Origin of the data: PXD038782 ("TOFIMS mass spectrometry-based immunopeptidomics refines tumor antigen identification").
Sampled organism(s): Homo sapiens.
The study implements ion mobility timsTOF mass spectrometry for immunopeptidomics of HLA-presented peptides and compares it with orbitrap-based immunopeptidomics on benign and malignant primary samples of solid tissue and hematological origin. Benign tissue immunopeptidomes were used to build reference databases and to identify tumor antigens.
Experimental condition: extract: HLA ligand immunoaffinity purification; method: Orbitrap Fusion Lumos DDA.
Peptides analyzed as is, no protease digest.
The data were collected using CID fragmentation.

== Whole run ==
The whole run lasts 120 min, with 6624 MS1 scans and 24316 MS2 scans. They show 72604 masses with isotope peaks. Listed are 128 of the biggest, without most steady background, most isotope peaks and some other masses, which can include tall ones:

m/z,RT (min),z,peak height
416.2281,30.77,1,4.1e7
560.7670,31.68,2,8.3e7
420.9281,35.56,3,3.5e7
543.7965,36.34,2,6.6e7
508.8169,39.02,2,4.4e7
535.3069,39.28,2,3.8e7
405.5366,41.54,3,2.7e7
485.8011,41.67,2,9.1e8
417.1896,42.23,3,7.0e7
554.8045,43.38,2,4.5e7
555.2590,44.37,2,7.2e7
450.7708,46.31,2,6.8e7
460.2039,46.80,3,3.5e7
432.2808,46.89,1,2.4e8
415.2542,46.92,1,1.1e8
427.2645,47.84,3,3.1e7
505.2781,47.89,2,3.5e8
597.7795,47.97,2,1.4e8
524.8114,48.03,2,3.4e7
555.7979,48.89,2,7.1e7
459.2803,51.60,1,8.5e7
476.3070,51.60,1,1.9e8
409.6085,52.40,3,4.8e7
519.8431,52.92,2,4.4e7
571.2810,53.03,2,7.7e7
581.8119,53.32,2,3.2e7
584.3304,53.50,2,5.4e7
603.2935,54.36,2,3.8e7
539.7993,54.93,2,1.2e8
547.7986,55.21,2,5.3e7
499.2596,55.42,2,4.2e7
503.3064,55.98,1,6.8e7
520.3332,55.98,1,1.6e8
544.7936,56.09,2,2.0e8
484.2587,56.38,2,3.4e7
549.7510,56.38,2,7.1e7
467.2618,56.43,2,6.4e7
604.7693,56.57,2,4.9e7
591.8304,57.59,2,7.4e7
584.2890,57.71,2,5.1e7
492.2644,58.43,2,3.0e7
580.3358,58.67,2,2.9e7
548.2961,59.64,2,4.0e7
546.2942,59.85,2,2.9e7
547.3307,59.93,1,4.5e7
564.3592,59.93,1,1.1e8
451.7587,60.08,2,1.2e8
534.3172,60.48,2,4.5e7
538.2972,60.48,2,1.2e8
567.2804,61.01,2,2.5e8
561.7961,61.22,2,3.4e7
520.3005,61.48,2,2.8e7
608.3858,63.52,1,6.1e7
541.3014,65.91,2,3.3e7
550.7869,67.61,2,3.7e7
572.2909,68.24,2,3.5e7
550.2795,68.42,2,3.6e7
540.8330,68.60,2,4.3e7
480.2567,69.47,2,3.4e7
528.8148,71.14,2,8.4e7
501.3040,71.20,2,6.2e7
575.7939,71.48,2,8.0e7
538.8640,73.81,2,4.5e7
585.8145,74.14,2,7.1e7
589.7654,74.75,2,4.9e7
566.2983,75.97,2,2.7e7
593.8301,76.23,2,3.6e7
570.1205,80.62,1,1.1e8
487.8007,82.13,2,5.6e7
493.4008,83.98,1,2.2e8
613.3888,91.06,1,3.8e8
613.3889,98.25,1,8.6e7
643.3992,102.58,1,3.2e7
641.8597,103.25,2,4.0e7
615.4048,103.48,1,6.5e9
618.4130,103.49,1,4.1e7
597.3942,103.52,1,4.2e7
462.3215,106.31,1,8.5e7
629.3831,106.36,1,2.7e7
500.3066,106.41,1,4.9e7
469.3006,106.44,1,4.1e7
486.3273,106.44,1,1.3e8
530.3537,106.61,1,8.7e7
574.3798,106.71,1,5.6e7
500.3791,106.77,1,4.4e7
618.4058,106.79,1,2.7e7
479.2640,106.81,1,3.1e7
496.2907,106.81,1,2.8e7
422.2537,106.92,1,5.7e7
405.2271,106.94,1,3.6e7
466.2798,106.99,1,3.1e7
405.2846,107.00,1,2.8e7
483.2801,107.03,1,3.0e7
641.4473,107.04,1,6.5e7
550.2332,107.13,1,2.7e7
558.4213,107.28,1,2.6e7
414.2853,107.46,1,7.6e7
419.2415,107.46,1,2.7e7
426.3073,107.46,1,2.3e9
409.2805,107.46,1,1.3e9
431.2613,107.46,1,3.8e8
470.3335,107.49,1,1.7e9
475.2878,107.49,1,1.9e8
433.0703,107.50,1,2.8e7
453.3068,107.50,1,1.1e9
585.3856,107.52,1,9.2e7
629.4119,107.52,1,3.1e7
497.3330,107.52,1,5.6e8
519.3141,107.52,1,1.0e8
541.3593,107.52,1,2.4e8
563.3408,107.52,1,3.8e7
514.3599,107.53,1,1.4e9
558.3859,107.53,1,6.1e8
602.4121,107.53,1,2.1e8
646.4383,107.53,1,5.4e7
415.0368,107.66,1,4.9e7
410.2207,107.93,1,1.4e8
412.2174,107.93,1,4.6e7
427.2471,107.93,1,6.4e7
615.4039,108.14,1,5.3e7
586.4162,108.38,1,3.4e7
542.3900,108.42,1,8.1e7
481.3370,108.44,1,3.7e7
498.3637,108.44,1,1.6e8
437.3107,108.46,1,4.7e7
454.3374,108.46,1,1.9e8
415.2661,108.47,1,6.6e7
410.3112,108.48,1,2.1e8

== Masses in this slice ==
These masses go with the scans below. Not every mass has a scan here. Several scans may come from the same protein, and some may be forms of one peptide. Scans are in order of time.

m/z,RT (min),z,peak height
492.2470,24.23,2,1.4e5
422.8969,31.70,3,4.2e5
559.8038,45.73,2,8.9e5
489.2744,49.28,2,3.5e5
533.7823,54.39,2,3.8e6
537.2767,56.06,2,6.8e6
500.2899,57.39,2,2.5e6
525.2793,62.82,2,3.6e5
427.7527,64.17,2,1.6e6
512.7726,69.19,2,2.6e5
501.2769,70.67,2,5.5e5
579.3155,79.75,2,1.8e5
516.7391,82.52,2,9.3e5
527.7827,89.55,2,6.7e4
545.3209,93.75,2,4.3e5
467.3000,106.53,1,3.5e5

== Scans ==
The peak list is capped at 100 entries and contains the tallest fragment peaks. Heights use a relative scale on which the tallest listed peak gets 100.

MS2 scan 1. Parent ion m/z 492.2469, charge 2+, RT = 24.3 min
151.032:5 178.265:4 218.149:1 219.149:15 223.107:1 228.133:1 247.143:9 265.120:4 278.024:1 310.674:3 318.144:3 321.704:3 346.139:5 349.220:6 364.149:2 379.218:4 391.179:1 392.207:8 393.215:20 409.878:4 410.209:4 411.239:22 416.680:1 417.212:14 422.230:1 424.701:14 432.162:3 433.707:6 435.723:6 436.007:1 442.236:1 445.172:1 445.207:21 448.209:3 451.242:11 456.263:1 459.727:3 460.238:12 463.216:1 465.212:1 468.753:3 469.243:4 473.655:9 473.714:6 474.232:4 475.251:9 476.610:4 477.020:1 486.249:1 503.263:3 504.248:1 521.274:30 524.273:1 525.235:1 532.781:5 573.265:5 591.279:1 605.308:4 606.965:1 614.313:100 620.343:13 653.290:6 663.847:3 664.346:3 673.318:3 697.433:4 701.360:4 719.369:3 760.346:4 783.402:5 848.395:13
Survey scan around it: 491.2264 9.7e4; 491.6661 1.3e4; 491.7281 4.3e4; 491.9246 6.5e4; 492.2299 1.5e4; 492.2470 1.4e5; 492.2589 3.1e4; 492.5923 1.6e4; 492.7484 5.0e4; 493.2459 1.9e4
Explained peaks: 265.120 -> y2, 393.215 -> y3, 521.274 -> y4, 620.343 -> y5, 310.674 -> y5^2, 783.402 -> y6, 392.207 -> y6^2, 364.149 -> b3, 463.216 -> b4, 591.279 -> b5, 719.369 -> b6, 433.707 -> b7^2, 503.263 -> y4-H2O, 504.248 -> y4-NH3, 346.139 -> b3-H2O, 445.207 -> b4-H2O, 573.265 -> b5-H2O, 701.360 -> b6-H2O, 848.395 -> b7-H2O, 424.701 -> b7-H2O^2
Potential peptides:
* EAYVQKM[Oxidation]V - 0.99
Source protein: Terminal nucleotidyltransferase 5A (TENT5A, Q96IP4)

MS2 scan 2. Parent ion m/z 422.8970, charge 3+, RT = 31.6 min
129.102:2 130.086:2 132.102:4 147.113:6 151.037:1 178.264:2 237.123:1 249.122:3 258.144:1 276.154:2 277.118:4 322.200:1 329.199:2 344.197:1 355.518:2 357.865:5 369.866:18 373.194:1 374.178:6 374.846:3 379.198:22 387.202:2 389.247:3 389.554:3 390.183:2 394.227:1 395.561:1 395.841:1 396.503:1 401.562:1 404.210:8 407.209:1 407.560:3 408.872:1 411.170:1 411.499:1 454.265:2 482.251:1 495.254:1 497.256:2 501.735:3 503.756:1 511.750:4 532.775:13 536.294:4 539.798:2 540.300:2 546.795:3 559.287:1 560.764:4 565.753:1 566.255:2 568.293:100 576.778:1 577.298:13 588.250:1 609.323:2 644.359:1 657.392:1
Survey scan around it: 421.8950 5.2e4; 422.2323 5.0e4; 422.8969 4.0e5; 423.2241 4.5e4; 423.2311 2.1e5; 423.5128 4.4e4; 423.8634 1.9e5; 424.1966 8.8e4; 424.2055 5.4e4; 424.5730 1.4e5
Explained peaks: 132.102 -> y1, 407.209 -> y7^2, 577.298 -> y10^2, 454.265 -> b4, 497.256 -> b8^2, 532.775 -> b9^2, 568.293 -> b10^2, 559.287 -> b10-H2O^2, 401.562 -> parent-CH4SO^3
Potential peptides:
* IPKDYKTM[Oxidation]AAL - 0.99
Source protein: cAMP-dependent protein kinase type I-alpha regulatory subunit (PRKAR1A, P10644)

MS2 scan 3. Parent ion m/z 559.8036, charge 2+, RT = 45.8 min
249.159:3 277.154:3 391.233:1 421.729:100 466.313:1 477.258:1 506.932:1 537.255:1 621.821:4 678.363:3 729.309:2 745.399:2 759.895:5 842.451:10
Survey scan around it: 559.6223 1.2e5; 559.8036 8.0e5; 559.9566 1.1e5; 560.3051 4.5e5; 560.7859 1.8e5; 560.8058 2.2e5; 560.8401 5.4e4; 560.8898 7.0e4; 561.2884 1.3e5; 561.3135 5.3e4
Explained peaks: 745.399 -> y6, 842.451 -> y7, 421.729 -> y7^2, 277.154 -> b2, 249.159 -> a2
Potential peptides:
* LYPPRQPTF - 0.90
Source protein: Sialoadhesin (SIGLEC1, Q9BZZ2)

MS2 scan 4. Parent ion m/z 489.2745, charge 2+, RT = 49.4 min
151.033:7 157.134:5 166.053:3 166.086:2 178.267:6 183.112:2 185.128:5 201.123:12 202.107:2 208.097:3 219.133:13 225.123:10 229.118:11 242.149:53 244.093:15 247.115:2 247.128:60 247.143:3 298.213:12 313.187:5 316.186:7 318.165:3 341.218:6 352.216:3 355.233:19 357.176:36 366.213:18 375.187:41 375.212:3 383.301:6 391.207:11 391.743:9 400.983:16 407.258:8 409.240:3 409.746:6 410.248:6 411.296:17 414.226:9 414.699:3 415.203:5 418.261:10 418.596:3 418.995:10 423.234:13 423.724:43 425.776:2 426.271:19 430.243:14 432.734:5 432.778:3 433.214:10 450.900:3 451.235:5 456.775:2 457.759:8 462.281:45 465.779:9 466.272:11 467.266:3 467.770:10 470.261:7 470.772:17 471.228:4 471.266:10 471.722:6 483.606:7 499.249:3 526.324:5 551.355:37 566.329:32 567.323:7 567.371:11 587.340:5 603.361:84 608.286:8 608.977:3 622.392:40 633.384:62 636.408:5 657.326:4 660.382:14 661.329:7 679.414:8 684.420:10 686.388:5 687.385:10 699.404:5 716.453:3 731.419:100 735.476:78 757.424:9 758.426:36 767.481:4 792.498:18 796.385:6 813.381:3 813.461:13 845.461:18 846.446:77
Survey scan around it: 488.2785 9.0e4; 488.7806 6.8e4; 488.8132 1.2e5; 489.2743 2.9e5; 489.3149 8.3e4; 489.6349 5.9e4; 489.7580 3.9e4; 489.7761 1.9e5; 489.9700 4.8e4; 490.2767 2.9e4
Explained peaks: 247.128 -> y2, 318.165 -> y3, 375.187 -> y4, 587.340 -> y6, 391.207 -> b3, 603.361 -> b5, 660.382 -> b6, 731.419 -> b7, 366.213 -> b7^2, 846.446 -> b8, 423.724 -> b8^2, 229.118 -> y2-H2O, 357.176 -> y4-H2O, 470.261 -> y5-H2O, 242.149 -> internal IGA, 244.093 -> internal GAD, 341.218 -> internal AVIG
Potential peptides:
* RYAVIGADL - 0.98
Source protein: Leucine carboxyl methyltransferase 1 (LCMT1, Q9UIC8)

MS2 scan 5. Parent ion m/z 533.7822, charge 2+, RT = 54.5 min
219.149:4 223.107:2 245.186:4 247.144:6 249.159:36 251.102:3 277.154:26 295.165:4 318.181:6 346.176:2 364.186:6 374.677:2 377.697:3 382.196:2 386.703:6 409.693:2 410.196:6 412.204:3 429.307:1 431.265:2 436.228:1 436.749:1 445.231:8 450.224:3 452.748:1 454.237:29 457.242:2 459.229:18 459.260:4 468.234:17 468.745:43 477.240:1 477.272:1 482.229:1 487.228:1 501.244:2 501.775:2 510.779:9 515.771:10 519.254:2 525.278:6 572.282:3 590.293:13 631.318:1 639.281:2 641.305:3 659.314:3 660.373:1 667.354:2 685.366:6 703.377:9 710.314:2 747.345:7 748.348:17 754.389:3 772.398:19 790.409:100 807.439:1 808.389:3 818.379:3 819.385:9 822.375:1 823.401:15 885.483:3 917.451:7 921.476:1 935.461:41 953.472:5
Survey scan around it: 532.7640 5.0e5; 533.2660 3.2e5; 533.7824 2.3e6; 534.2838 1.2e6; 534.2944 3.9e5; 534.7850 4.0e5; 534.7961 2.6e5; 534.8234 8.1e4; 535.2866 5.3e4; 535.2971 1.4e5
Explained peaks: 295.165 -> y2, 382.196 -> y3, 519.254 -> y4, 590.293 -> y5, 703.377 -> y6, 790.409 -> y7, 953.472 -> y8, 477.240 -> y8^2, 277.154 -> b2, 364.186 -> b3, 477.272 -> b4, 685.366 -> b6, 772.398 -> b7, 386.703 -> b7^2, 935.461 -> b8, 468.234 -> b8^2, 501.244 -> y4-H2O, 572.282 -> y5-H2O, 346.176 -> b3-H2O, 459.260 -> b4-H2O, 667.354 -> b6-H2O, 754.389 -> b7-H2O, 377.697 -> b7-H2O^2, 917.451 -> b8-H2O, 459.229 -> b8-H2O^2, 249.159 -> a2, 223.107 -> internal YS-CO, 251.102 -> internal YS
Potential peptides:
* LYSLAHSYL - 0.99
Source protein: Nuclear protein 1 (NUPR1, O60356)
Likely co-fragmented peptide: KYM[Oxidation]AEALLL (2+), giving 245.186 -> y2, 429.307 -> y4, 639.281 -> b5, 710.314 -> b6, 823.401 -> b7

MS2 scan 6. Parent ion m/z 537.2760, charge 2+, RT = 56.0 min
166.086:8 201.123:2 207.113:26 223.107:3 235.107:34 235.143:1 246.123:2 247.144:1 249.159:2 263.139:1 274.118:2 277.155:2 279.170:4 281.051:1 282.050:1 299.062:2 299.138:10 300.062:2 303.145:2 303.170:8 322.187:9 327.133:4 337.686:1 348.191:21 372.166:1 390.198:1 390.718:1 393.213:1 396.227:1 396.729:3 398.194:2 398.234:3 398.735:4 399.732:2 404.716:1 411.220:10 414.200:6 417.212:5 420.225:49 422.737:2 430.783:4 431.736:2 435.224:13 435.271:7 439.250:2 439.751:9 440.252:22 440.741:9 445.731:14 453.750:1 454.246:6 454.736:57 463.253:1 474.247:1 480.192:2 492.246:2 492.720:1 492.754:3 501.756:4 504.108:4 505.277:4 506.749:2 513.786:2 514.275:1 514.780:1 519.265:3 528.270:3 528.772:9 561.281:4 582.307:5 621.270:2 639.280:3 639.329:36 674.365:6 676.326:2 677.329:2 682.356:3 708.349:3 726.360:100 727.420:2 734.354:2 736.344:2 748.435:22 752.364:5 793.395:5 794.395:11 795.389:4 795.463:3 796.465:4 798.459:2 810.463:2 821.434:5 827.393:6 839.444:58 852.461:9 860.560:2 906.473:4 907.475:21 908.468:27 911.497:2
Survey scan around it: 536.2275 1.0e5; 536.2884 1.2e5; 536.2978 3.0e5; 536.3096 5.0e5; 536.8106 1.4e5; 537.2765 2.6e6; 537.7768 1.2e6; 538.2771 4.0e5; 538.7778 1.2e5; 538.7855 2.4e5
Explained peaks: 166.086 -> y1, 322.187 -> y2, 435.271 -> y3, 582.307 -> y4, 639.329 -> y5, 726.360 -> y6, 839.444 -> y7, 420.225 -> y7^2, 501.756 -> y8^2, 235.107 -> b2, 348.191 -> b3, 435.224 -> b4, 492.246 -> b5, 639.280 -> b6, 752.364 -> b7, 908.468 -> b8, 454.736 -> b8^2, 708.349 -> y6-H2O, 821.434 -> y7-H2O, 411.220 -> y7-H2O^2, 492.754 -> y8-H2O^2, 417.212 -> b4-H2O, 621.270 -> b6-H2O, 734.354 -> b7-H2O, 445.731 -> b8-H2O^2, 207.113 -> a2, 505.277 -> parent-CH4SO^2, 528.270 -> parent-H2O^2, 201.123 -> internal LS, 249.159 -> internal YL-CO, 277.155 -> internal YL, 474.247 -> internal GM[Oxidation]LR
Potential peptides:
* AYLSGM[Oxidation]LRF - 0.99
Source protein: Signal recognition particle subunit SRP68 (SRP68, Q9UHB9)

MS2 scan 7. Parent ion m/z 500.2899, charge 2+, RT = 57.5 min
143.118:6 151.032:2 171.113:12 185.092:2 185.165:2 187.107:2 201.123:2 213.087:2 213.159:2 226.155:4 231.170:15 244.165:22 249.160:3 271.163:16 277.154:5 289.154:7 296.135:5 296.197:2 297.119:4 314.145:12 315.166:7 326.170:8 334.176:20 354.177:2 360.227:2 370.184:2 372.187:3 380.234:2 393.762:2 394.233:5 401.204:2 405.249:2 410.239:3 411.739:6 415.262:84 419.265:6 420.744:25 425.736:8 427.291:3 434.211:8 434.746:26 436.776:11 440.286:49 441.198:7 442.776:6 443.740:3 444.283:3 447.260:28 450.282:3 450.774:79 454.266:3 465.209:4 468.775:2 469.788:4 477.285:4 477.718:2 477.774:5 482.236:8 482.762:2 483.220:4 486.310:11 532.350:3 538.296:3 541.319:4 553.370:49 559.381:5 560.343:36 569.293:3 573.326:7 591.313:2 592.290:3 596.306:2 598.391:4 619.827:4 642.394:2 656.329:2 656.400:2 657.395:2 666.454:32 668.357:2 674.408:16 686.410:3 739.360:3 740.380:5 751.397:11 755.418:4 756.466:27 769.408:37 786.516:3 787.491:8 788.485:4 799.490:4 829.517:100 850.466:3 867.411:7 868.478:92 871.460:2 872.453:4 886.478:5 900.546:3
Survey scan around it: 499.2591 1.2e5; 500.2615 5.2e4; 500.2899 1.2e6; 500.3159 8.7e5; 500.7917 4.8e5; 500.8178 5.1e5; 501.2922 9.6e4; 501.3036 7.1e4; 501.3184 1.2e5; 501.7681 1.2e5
Explained peaks: 231.170 -> y2, 559.381 -> y5, 674.408 -> y6, 787.491 -> y7, 442.776 -> y8^2, 213.087 -> b2, 326.170 -> b3, 441.198 -> b4, 569.293 -> b5, 656.329 -> b6, 769.408 -> b7, 868.478 -> b8, 434.746 -> b8^2, 213.159 -> y2-H2O, 656.400 -> y6-H2O, 751.397 -> b7-H2O, 850.466 -> b8-H2O, 425.736 -> b8-H2O^2, 185.092 -> a2, 454.266 -> internal PLDK
Potential peptides:
* DPLDKSIVI - 0.99
Source protein: 116 kDa U5 small nuclear ribonucleoprotein component (EFTUD2, Q15029)
Likely co-fragmented peptide: AVYLLPVPK (2+), giving 171.113 -> b2, 244.165 -> y2, 334.176 -> b3, 440.286 -> y4, 447.260 -> b4, 553.370 -> y5, 560.343 -> b5, 657.395 -> b6, 666.454 -> y6, 756.466 -> b7, 829.517 -> y7

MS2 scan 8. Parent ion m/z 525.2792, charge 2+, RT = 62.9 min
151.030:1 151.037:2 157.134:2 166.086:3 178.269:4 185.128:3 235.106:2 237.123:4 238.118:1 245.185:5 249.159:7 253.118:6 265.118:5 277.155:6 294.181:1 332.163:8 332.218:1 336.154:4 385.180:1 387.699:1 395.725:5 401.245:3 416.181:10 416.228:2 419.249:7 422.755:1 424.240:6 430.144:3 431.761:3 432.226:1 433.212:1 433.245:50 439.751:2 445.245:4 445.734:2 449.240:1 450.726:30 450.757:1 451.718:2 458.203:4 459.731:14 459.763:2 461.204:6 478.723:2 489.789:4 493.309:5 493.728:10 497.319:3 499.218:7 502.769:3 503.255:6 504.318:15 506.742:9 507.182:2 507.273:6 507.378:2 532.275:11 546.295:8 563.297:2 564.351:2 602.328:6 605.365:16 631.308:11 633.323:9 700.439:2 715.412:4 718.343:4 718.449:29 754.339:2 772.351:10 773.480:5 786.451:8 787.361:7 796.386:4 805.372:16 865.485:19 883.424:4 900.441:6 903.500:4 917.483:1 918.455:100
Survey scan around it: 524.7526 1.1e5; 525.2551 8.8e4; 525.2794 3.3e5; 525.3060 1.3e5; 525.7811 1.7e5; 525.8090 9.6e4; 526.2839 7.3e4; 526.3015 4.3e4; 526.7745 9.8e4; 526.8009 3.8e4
Explained peaks: 245.185 -> y2, 332.218 -> y3, 419.249 -> y4, 503.255 -> b4, 631.308 -> b5, 718.343 -> b6, 805.372 -> b7, 918.455 -> b8, 787.361 -> b7-H2O, 900.441 -> b8-H2O
Potential peptides:
* LPYEQSSLL - 0.99
Source protein: WASH complex subunit 4 (WASHC4, Q2M389)

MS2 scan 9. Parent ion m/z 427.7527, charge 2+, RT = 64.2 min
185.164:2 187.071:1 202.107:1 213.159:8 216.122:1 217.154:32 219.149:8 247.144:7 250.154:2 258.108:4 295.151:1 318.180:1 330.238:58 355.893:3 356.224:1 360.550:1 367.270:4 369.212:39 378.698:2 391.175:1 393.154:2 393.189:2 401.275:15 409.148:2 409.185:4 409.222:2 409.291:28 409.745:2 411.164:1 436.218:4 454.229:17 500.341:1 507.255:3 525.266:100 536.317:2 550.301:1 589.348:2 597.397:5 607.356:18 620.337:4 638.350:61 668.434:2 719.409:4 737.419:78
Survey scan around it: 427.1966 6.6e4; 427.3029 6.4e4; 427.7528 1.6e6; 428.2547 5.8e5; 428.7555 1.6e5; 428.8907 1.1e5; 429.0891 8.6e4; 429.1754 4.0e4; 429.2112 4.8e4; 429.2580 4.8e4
Explained peaks: 217.154 -> y2, 330.238 -> y3, 401.275 -> y4, 500.341 -> y5, 597.397 -> y6, 668.434 -> y7, 187.071 -> b2, 258.108 -> b3, 454.229 -> b5, 525.266 -> b6, 638.350 -> b7, 737.419 -> b8, 436.218 -> b5-H2O, 507.255 -> b6-H2O, 620.337 -> b7-H2O, 719.409 -> b8-H2O, 185.164 -> internal LV-CO, 213.159 -> internal LV
Potential peptides:
* ADAPVALVV - 0.99
Source protein: Zinc phosphodiesterase ELAC protein 2 (ELAC2, Q9BQ52)

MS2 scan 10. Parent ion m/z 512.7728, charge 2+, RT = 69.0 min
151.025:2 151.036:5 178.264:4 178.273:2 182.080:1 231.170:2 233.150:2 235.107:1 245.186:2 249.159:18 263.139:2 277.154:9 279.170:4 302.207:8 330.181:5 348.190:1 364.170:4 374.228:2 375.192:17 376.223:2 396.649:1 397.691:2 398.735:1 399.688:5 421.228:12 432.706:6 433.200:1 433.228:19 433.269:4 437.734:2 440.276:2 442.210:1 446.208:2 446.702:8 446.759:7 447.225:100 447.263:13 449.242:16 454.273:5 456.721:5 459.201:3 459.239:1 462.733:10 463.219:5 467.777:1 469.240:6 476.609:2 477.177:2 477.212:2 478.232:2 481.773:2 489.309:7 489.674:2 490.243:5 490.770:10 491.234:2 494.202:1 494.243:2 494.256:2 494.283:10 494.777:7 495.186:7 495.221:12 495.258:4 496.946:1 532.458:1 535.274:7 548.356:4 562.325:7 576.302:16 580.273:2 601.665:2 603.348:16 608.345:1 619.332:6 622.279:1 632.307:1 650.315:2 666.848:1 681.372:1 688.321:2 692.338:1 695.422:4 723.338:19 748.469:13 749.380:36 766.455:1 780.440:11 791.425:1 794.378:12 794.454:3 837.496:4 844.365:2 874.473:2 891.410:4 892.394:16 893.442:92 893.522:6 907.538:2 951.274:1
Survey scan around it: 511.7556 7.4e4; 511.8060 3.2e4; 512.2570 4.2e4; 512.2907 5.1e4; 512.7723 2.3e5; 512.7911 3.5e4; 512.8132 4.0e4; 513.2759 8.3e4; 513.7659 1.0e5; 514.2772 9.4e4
Explained peaks: 231.170 -> y2, 302.207 -> y3, 449.242 -> y4, 562.325 -> y5, 263.139 -> b2, 463.219 -> b4, 576.302 -> b5, 723.338 -> b6, 794.378 -> b7, 893.442 -> b8
Potential peptides:
* VYAEIM[Oxidation]AVL - 0.99
Source protein: Serine/threonine-protein kinase ATR (ATR, Q13535)

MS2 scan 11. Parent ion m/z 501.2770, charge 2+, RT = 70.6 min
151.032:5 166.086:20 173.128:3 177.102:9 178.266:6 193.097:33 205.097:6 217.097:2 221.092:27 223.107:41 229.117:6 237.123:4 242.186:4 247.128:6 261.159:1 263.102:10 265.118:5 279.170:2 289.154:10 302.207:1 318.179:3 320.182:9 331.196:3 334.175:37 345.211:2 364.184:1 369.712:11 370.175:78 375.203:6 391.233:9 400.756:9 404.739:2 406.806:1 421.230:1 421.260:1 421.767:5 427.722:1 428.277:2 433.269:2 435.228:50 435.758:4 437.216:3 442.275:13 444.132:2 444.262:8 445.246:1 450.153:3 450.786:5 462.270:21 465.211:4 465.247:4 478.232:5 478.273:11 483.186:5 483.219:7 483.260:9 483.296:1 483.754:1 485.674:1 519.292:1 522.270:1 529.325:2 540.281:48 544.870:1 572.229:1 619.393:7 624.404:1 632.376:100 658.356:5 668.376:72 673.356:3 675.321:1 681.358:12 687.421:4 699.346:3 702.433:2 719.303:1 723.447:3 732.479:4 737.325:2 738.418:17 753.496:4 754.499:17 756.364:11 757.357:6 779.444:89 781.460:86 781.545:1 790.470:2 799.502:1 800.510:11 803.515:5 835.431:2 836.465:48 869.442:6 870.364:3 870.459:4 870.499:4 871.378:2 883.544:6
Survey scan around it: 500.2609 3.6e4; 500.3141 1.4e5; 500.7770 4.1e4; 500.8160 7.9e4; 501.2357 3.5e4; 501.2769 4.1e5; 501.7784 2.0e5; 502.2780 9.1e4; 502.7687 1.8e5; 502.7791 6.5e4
Explained peaks: 166.086 -> y1, 223.107 -> y2, 370.175 -> y3, 483.260 -> y4, 540.281 -> y5, 668.376 -> y6, 781.460 -> y7, 391.233 -> y7^2, 221.092 -> b2, 334.175 -> b3, 462.270 -> b4, 519.292 -> b5, 632.376 -> b6, 779.444 -> b7, 836.465 -> b8, 205.097 -> y2-H2O, 465.247 -> y4-H2O, 444.262 -> b4-H2O, 445.246 -> b4-NH3, 193.097 -> a2, 242.186 -> internal IK, 261.159 -> internal IF, 318.179 -> internal GIF, 375.203 -> internal GIFG
Potential peptides:
* GYIKGIFGF - 0.99
Source protein: Signal recognition particle subunit SRP68 (SRP68, Q9UHB9)

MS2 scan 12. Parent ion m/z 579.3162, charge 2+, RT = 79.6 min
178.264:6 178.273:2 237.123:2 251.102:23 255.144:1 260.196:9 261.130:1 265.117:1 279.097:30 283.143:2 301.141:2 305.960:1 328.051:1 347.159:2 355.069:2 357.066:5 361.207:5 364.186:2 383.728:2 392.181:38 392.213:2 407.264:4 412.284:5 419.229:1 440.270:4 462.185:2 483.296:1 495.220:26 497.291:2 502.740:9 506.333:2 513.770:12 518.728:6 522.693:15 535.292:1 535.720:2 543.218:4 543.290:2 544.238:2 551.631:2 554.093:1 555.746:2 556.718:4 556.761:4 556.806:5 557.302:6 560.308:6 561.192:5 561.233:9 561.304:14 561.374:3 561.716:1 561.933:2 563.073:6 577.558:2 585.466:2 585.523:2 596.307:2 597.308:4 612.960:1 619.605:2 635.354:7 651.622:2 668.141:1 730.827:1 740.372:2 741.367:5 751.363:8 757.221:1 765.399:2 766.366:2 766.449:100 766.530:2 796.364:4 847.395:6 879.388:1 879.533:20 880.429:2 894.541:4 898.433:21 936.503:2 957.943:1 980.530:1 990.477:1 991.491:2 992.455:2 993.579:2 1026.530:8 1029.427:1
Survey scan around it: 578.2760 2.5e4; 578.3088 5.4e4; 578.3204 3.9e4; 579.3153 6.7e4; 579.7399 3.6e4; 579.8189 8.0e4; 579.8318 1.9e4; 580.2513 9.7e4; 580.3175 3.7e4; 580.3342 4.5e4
Explained peaks: 260.196 -> y2, 407.264 -> y3, 506.333 -> y4, 766.449 -> y6, 383.728 -> y6^2, 879.533 -> y7, 440.270 -> y7^2, 279.097 -> b2, 392.181 -> b3, 751.363 -> b6, 898.433 -> b7, 1026.530 -> b8, 513.770 -> b8^2, 880.429 -> b7-H2O, 251.102 -> a2, 364.186 -> a3, 635.354 -> internal PYVFK
Potential peptides:
* DYIPYVFKL - 0.99
Source protein: Apolipoprotein B-100 (APOB, P04114)

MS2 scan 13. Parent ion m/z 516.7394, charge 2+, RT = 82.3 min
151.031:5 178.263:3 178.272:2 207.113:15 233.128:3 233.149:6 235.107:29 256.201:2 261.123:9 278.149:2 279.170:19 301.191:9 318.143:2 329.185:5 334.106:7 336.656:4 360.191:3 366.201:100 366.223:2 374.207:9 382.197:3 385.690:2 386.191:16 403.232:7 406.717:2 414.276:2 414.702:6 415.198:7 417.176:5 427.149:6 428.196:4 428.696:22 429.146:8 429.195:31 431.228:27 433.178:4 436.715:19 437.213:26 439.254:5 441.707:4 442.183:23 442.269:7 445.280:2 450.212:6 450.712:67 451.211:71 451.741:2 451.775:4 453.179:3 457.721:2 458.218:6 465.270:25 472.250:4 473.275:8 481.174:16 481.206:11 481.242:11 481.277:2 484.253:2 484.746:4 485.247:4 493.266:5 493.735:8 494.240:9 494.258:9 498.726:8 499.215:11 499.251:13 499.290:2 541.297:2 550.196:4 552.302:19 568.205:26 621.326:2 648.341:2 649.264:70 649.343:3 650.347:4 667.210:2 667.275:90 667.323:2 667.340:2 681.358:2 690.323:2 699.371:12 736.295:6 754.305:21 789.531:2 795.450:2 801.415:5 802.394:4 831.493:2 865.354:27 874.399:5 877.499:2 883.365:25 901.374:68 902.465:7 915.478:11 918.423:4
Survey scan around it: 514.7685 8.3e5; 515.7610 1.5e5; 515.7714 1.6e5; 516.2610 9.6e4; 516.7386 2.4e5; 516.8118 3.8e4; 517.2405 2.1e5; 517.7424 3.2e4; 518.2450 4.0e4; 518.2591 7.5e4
Explained peaks: 279.170 -> y2, 366.201 -> y3, 465.270 -> y4, 552.302 -> y5, 699.371 -> y6, 334.106 -> b3, 481.174 -> b4, 568.205 -> b5, 667.275 -> b6, 754.305 -> b7, 901.374 -> b8, 681.358 -> y6-H2O, 417.176 -> b4-CH4SO, 550.196 -> b5-H2O, 649.264 -> b6-H2O, 736.295 -> b7-H2O, 883.365 -> b8-H2O, 453.179 -> a4, 207.113 -> internal FS-CO, 235.107 -> internal FS
Potential peptides:
* DAM[Oxidation]FSVSFI - 0.99
Source protein: cAMP-dependent protein kinase type I-alpha regulatory subunit (PRKAR1A, P10644)

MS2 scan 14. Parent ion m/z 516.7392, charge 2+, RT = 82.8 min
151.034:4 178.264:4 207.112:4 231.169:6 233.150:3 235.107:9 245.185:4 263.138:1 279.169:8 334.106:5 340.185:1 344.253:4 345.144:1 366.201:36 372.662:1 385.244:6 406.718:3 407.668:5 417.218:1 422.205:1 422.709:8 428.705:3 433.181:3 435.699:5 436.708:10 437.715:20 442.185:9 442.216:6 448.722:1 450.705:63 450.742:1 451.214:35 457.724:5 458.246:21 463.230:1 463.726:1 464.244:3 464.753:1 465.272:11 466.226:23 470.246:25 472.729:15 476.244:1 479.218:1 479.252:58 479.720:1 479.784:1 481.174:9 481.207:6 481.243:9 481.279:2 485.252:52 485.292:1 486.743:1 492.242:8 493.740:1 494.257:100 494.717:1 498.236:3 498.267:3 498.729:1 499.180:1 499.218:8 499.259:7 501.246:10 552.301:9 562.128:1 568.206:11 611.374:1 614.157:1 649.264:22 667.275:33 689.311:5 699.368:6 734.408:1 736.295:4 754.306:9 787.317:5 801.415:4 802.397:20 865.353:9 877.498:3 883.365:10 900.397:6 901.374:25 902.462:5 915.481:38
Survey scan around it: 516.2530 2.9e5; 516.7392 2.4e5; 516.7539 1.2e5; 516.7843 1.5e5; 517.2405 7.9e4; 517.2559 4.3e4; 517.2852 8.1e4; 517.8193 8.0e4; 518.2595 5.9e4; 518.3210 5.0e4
Same precursor as scan 13 and at about the same time. Shared peaks include scan 13's b6, b7, b8, y2, y3, y4, y5 and y6.
Explained peaks: 279.169 -> y2, 366.201 -> y3, 465.272 -> y4, 552.301 -> y5, 699.368 -> y6, 334.106 -> b3, 481.174 -> b4, 568.206 -> b5, 667.275 -> b6, 754.306 -> b7, 901.374 -> b8, 649.264 -> b6-H2O, 736.295 -> b7-H2O, 883.365 -> b8-H2O, 481.207 -> internal M[Oxidation]FSV
Potential peptides:
* DAM[Oxidation]FSVSFI - 0.99
Source protein: cAMP-dependent protein kinase type I-alpha regulatory subunit (PRKAR1A, P10644)

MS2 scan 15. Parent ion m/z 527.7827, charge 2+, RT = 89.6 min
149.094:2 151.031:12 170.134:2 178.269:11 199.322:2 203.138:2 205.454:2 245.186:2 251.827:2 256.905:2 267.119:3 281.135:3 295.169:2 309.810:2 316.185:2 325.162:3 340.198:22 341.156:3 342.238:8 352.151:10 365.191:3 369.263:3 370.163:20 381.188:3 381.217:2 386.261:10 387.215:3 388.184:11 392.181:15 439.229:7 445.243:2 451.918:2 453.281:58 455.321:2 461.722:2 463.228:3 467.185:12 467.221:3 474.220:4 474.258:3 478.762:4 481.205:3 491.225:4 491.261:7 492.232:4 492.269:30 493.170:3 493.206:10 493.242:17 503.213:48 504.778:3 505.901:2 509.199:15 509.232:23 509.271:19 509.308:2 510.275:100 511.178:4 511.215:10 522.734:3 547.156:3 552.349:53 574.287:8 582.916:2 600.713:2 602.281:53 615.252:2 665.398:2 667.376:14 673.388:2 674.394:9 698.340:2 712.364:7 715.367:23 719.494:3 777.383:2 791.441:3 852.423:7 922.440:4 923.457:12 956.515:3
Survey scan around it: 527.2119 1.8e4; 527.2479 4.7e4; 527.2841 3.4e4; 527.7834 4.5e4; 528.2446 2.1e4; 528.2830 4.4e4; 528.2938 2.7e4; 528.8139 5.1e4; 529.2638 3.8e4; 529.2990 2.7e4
Explained peaks: 203.138 -> y2, 340.198 -> y3, 453.281 -> y4, 552.349 -> y5, 667.376 -> y6, 388.184 -> b3, 503.213 -> b4, 602.281 -> b5, 715.367 -> b6, 852.423 -> b7, 923.457 -> b8, 698.340 -> b6-NH3, 574.287 -> a5, 392.181 -> internal YLD
Potential peptides:
* [Gln->pyro-Glu]-QYLDVLHAL - 0.99
Source protein: TBC1 domain family member 7 (TBC1D7, Q9P0N9)

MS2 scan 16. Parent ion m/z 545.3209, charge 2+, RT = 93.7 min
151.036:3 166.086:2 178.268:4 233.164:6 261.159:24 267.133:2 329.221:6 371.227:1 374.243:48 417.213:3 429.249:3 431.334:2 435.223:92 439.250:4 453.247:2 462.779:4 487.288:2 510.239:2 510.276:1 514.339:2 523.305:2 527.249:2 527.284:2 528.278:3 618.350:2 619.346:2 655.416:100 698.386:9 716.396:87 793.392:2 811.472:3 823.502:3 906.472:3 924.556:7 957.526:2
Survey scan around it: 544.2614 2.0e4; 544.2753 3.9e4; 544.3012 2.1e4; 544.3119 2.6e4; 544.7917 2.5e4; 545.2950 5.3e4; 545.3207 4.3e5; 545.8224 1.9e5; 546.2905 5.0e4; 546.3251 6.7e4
Explained peaks: 166.086 -> y1, 267.133 -> y2, 435.223 -> y4, 619.346 -> y6, 716.396 -> y7, 261.159 -> b2, 374.243 -> b3, 655.416 -> b6, 823.502 -> b8, 924.556 -> b9, 417.213 -> y4-H2O, 698.386 -> y7-H2O, 811.472 -> y8-H2O, 233.164 -> a2, 429.249 -> internal FIPA
Potential peptides:
* IFIPALPATF - 0.99
Source protein: Multidrug and toxin extrusion protein 1 (SLC47A1, Q96FL8)

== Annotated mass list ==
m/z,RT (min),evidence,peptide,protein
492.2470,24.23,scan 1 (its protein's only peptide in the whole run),EAYVQKM[Oxidation]V,TENT5A (rests on one peptide)
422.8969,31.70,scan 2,IPKDYKTM[Oxidation]AAL,PRKAR1A
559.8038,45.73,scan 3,LYPPRQPTF,SIGLEC1
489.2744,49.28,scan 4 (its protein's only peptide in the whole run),RYAVIGADL,LCMT1 (rests on one peptide)
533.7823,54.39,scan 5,LYSLAHSYL,NUPR1
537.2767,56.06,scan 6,AYLSGM[Oxidation]LRF,SRP68
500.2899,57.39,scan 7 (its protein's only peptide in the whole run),DPLDKSIVI,EFTUD2 (rests on one peptide)
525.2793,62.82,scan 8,LPYEQSSLL,WASHC4
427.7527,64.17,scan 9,ADAPVALVV,ELAC2
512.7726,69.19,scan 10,VYAEIM[Oxidation]AVL,ATR
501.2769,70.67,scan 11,GYIKGIFGF,SRP68
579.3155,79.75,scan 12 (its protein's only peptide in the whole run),DYIPYVFKL,APOB (rests on one peptide)
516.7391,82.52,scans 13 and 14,DAM[Oxidation]FSVSFI,PRKAR1A
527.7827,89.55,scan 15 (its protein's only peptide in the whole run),[Gln->pyro-Glu]-QYLDVLHAL,TBC1D7 (rests on one peptide)
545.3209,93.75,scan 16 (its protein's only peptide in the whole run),IFIPALPATF,SLC47A1 (rests on one peptide)
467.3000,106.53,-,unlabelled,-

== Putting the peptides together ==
- Scans 2, 13 and 14: 2 peptides of cAMP-dependent protein kinase type I-alpha regulatory subunit (PRKAR1A, P10644). These scans cover residues 118-128 and 151-159 of its 381 residues.
- Scans 6 and 11: 2 peptides of Signal recognition particle subunit SRP68 (SRP68, Q9UHB9). These scans cover residues 191-199 and 617-625 of its 627 residues.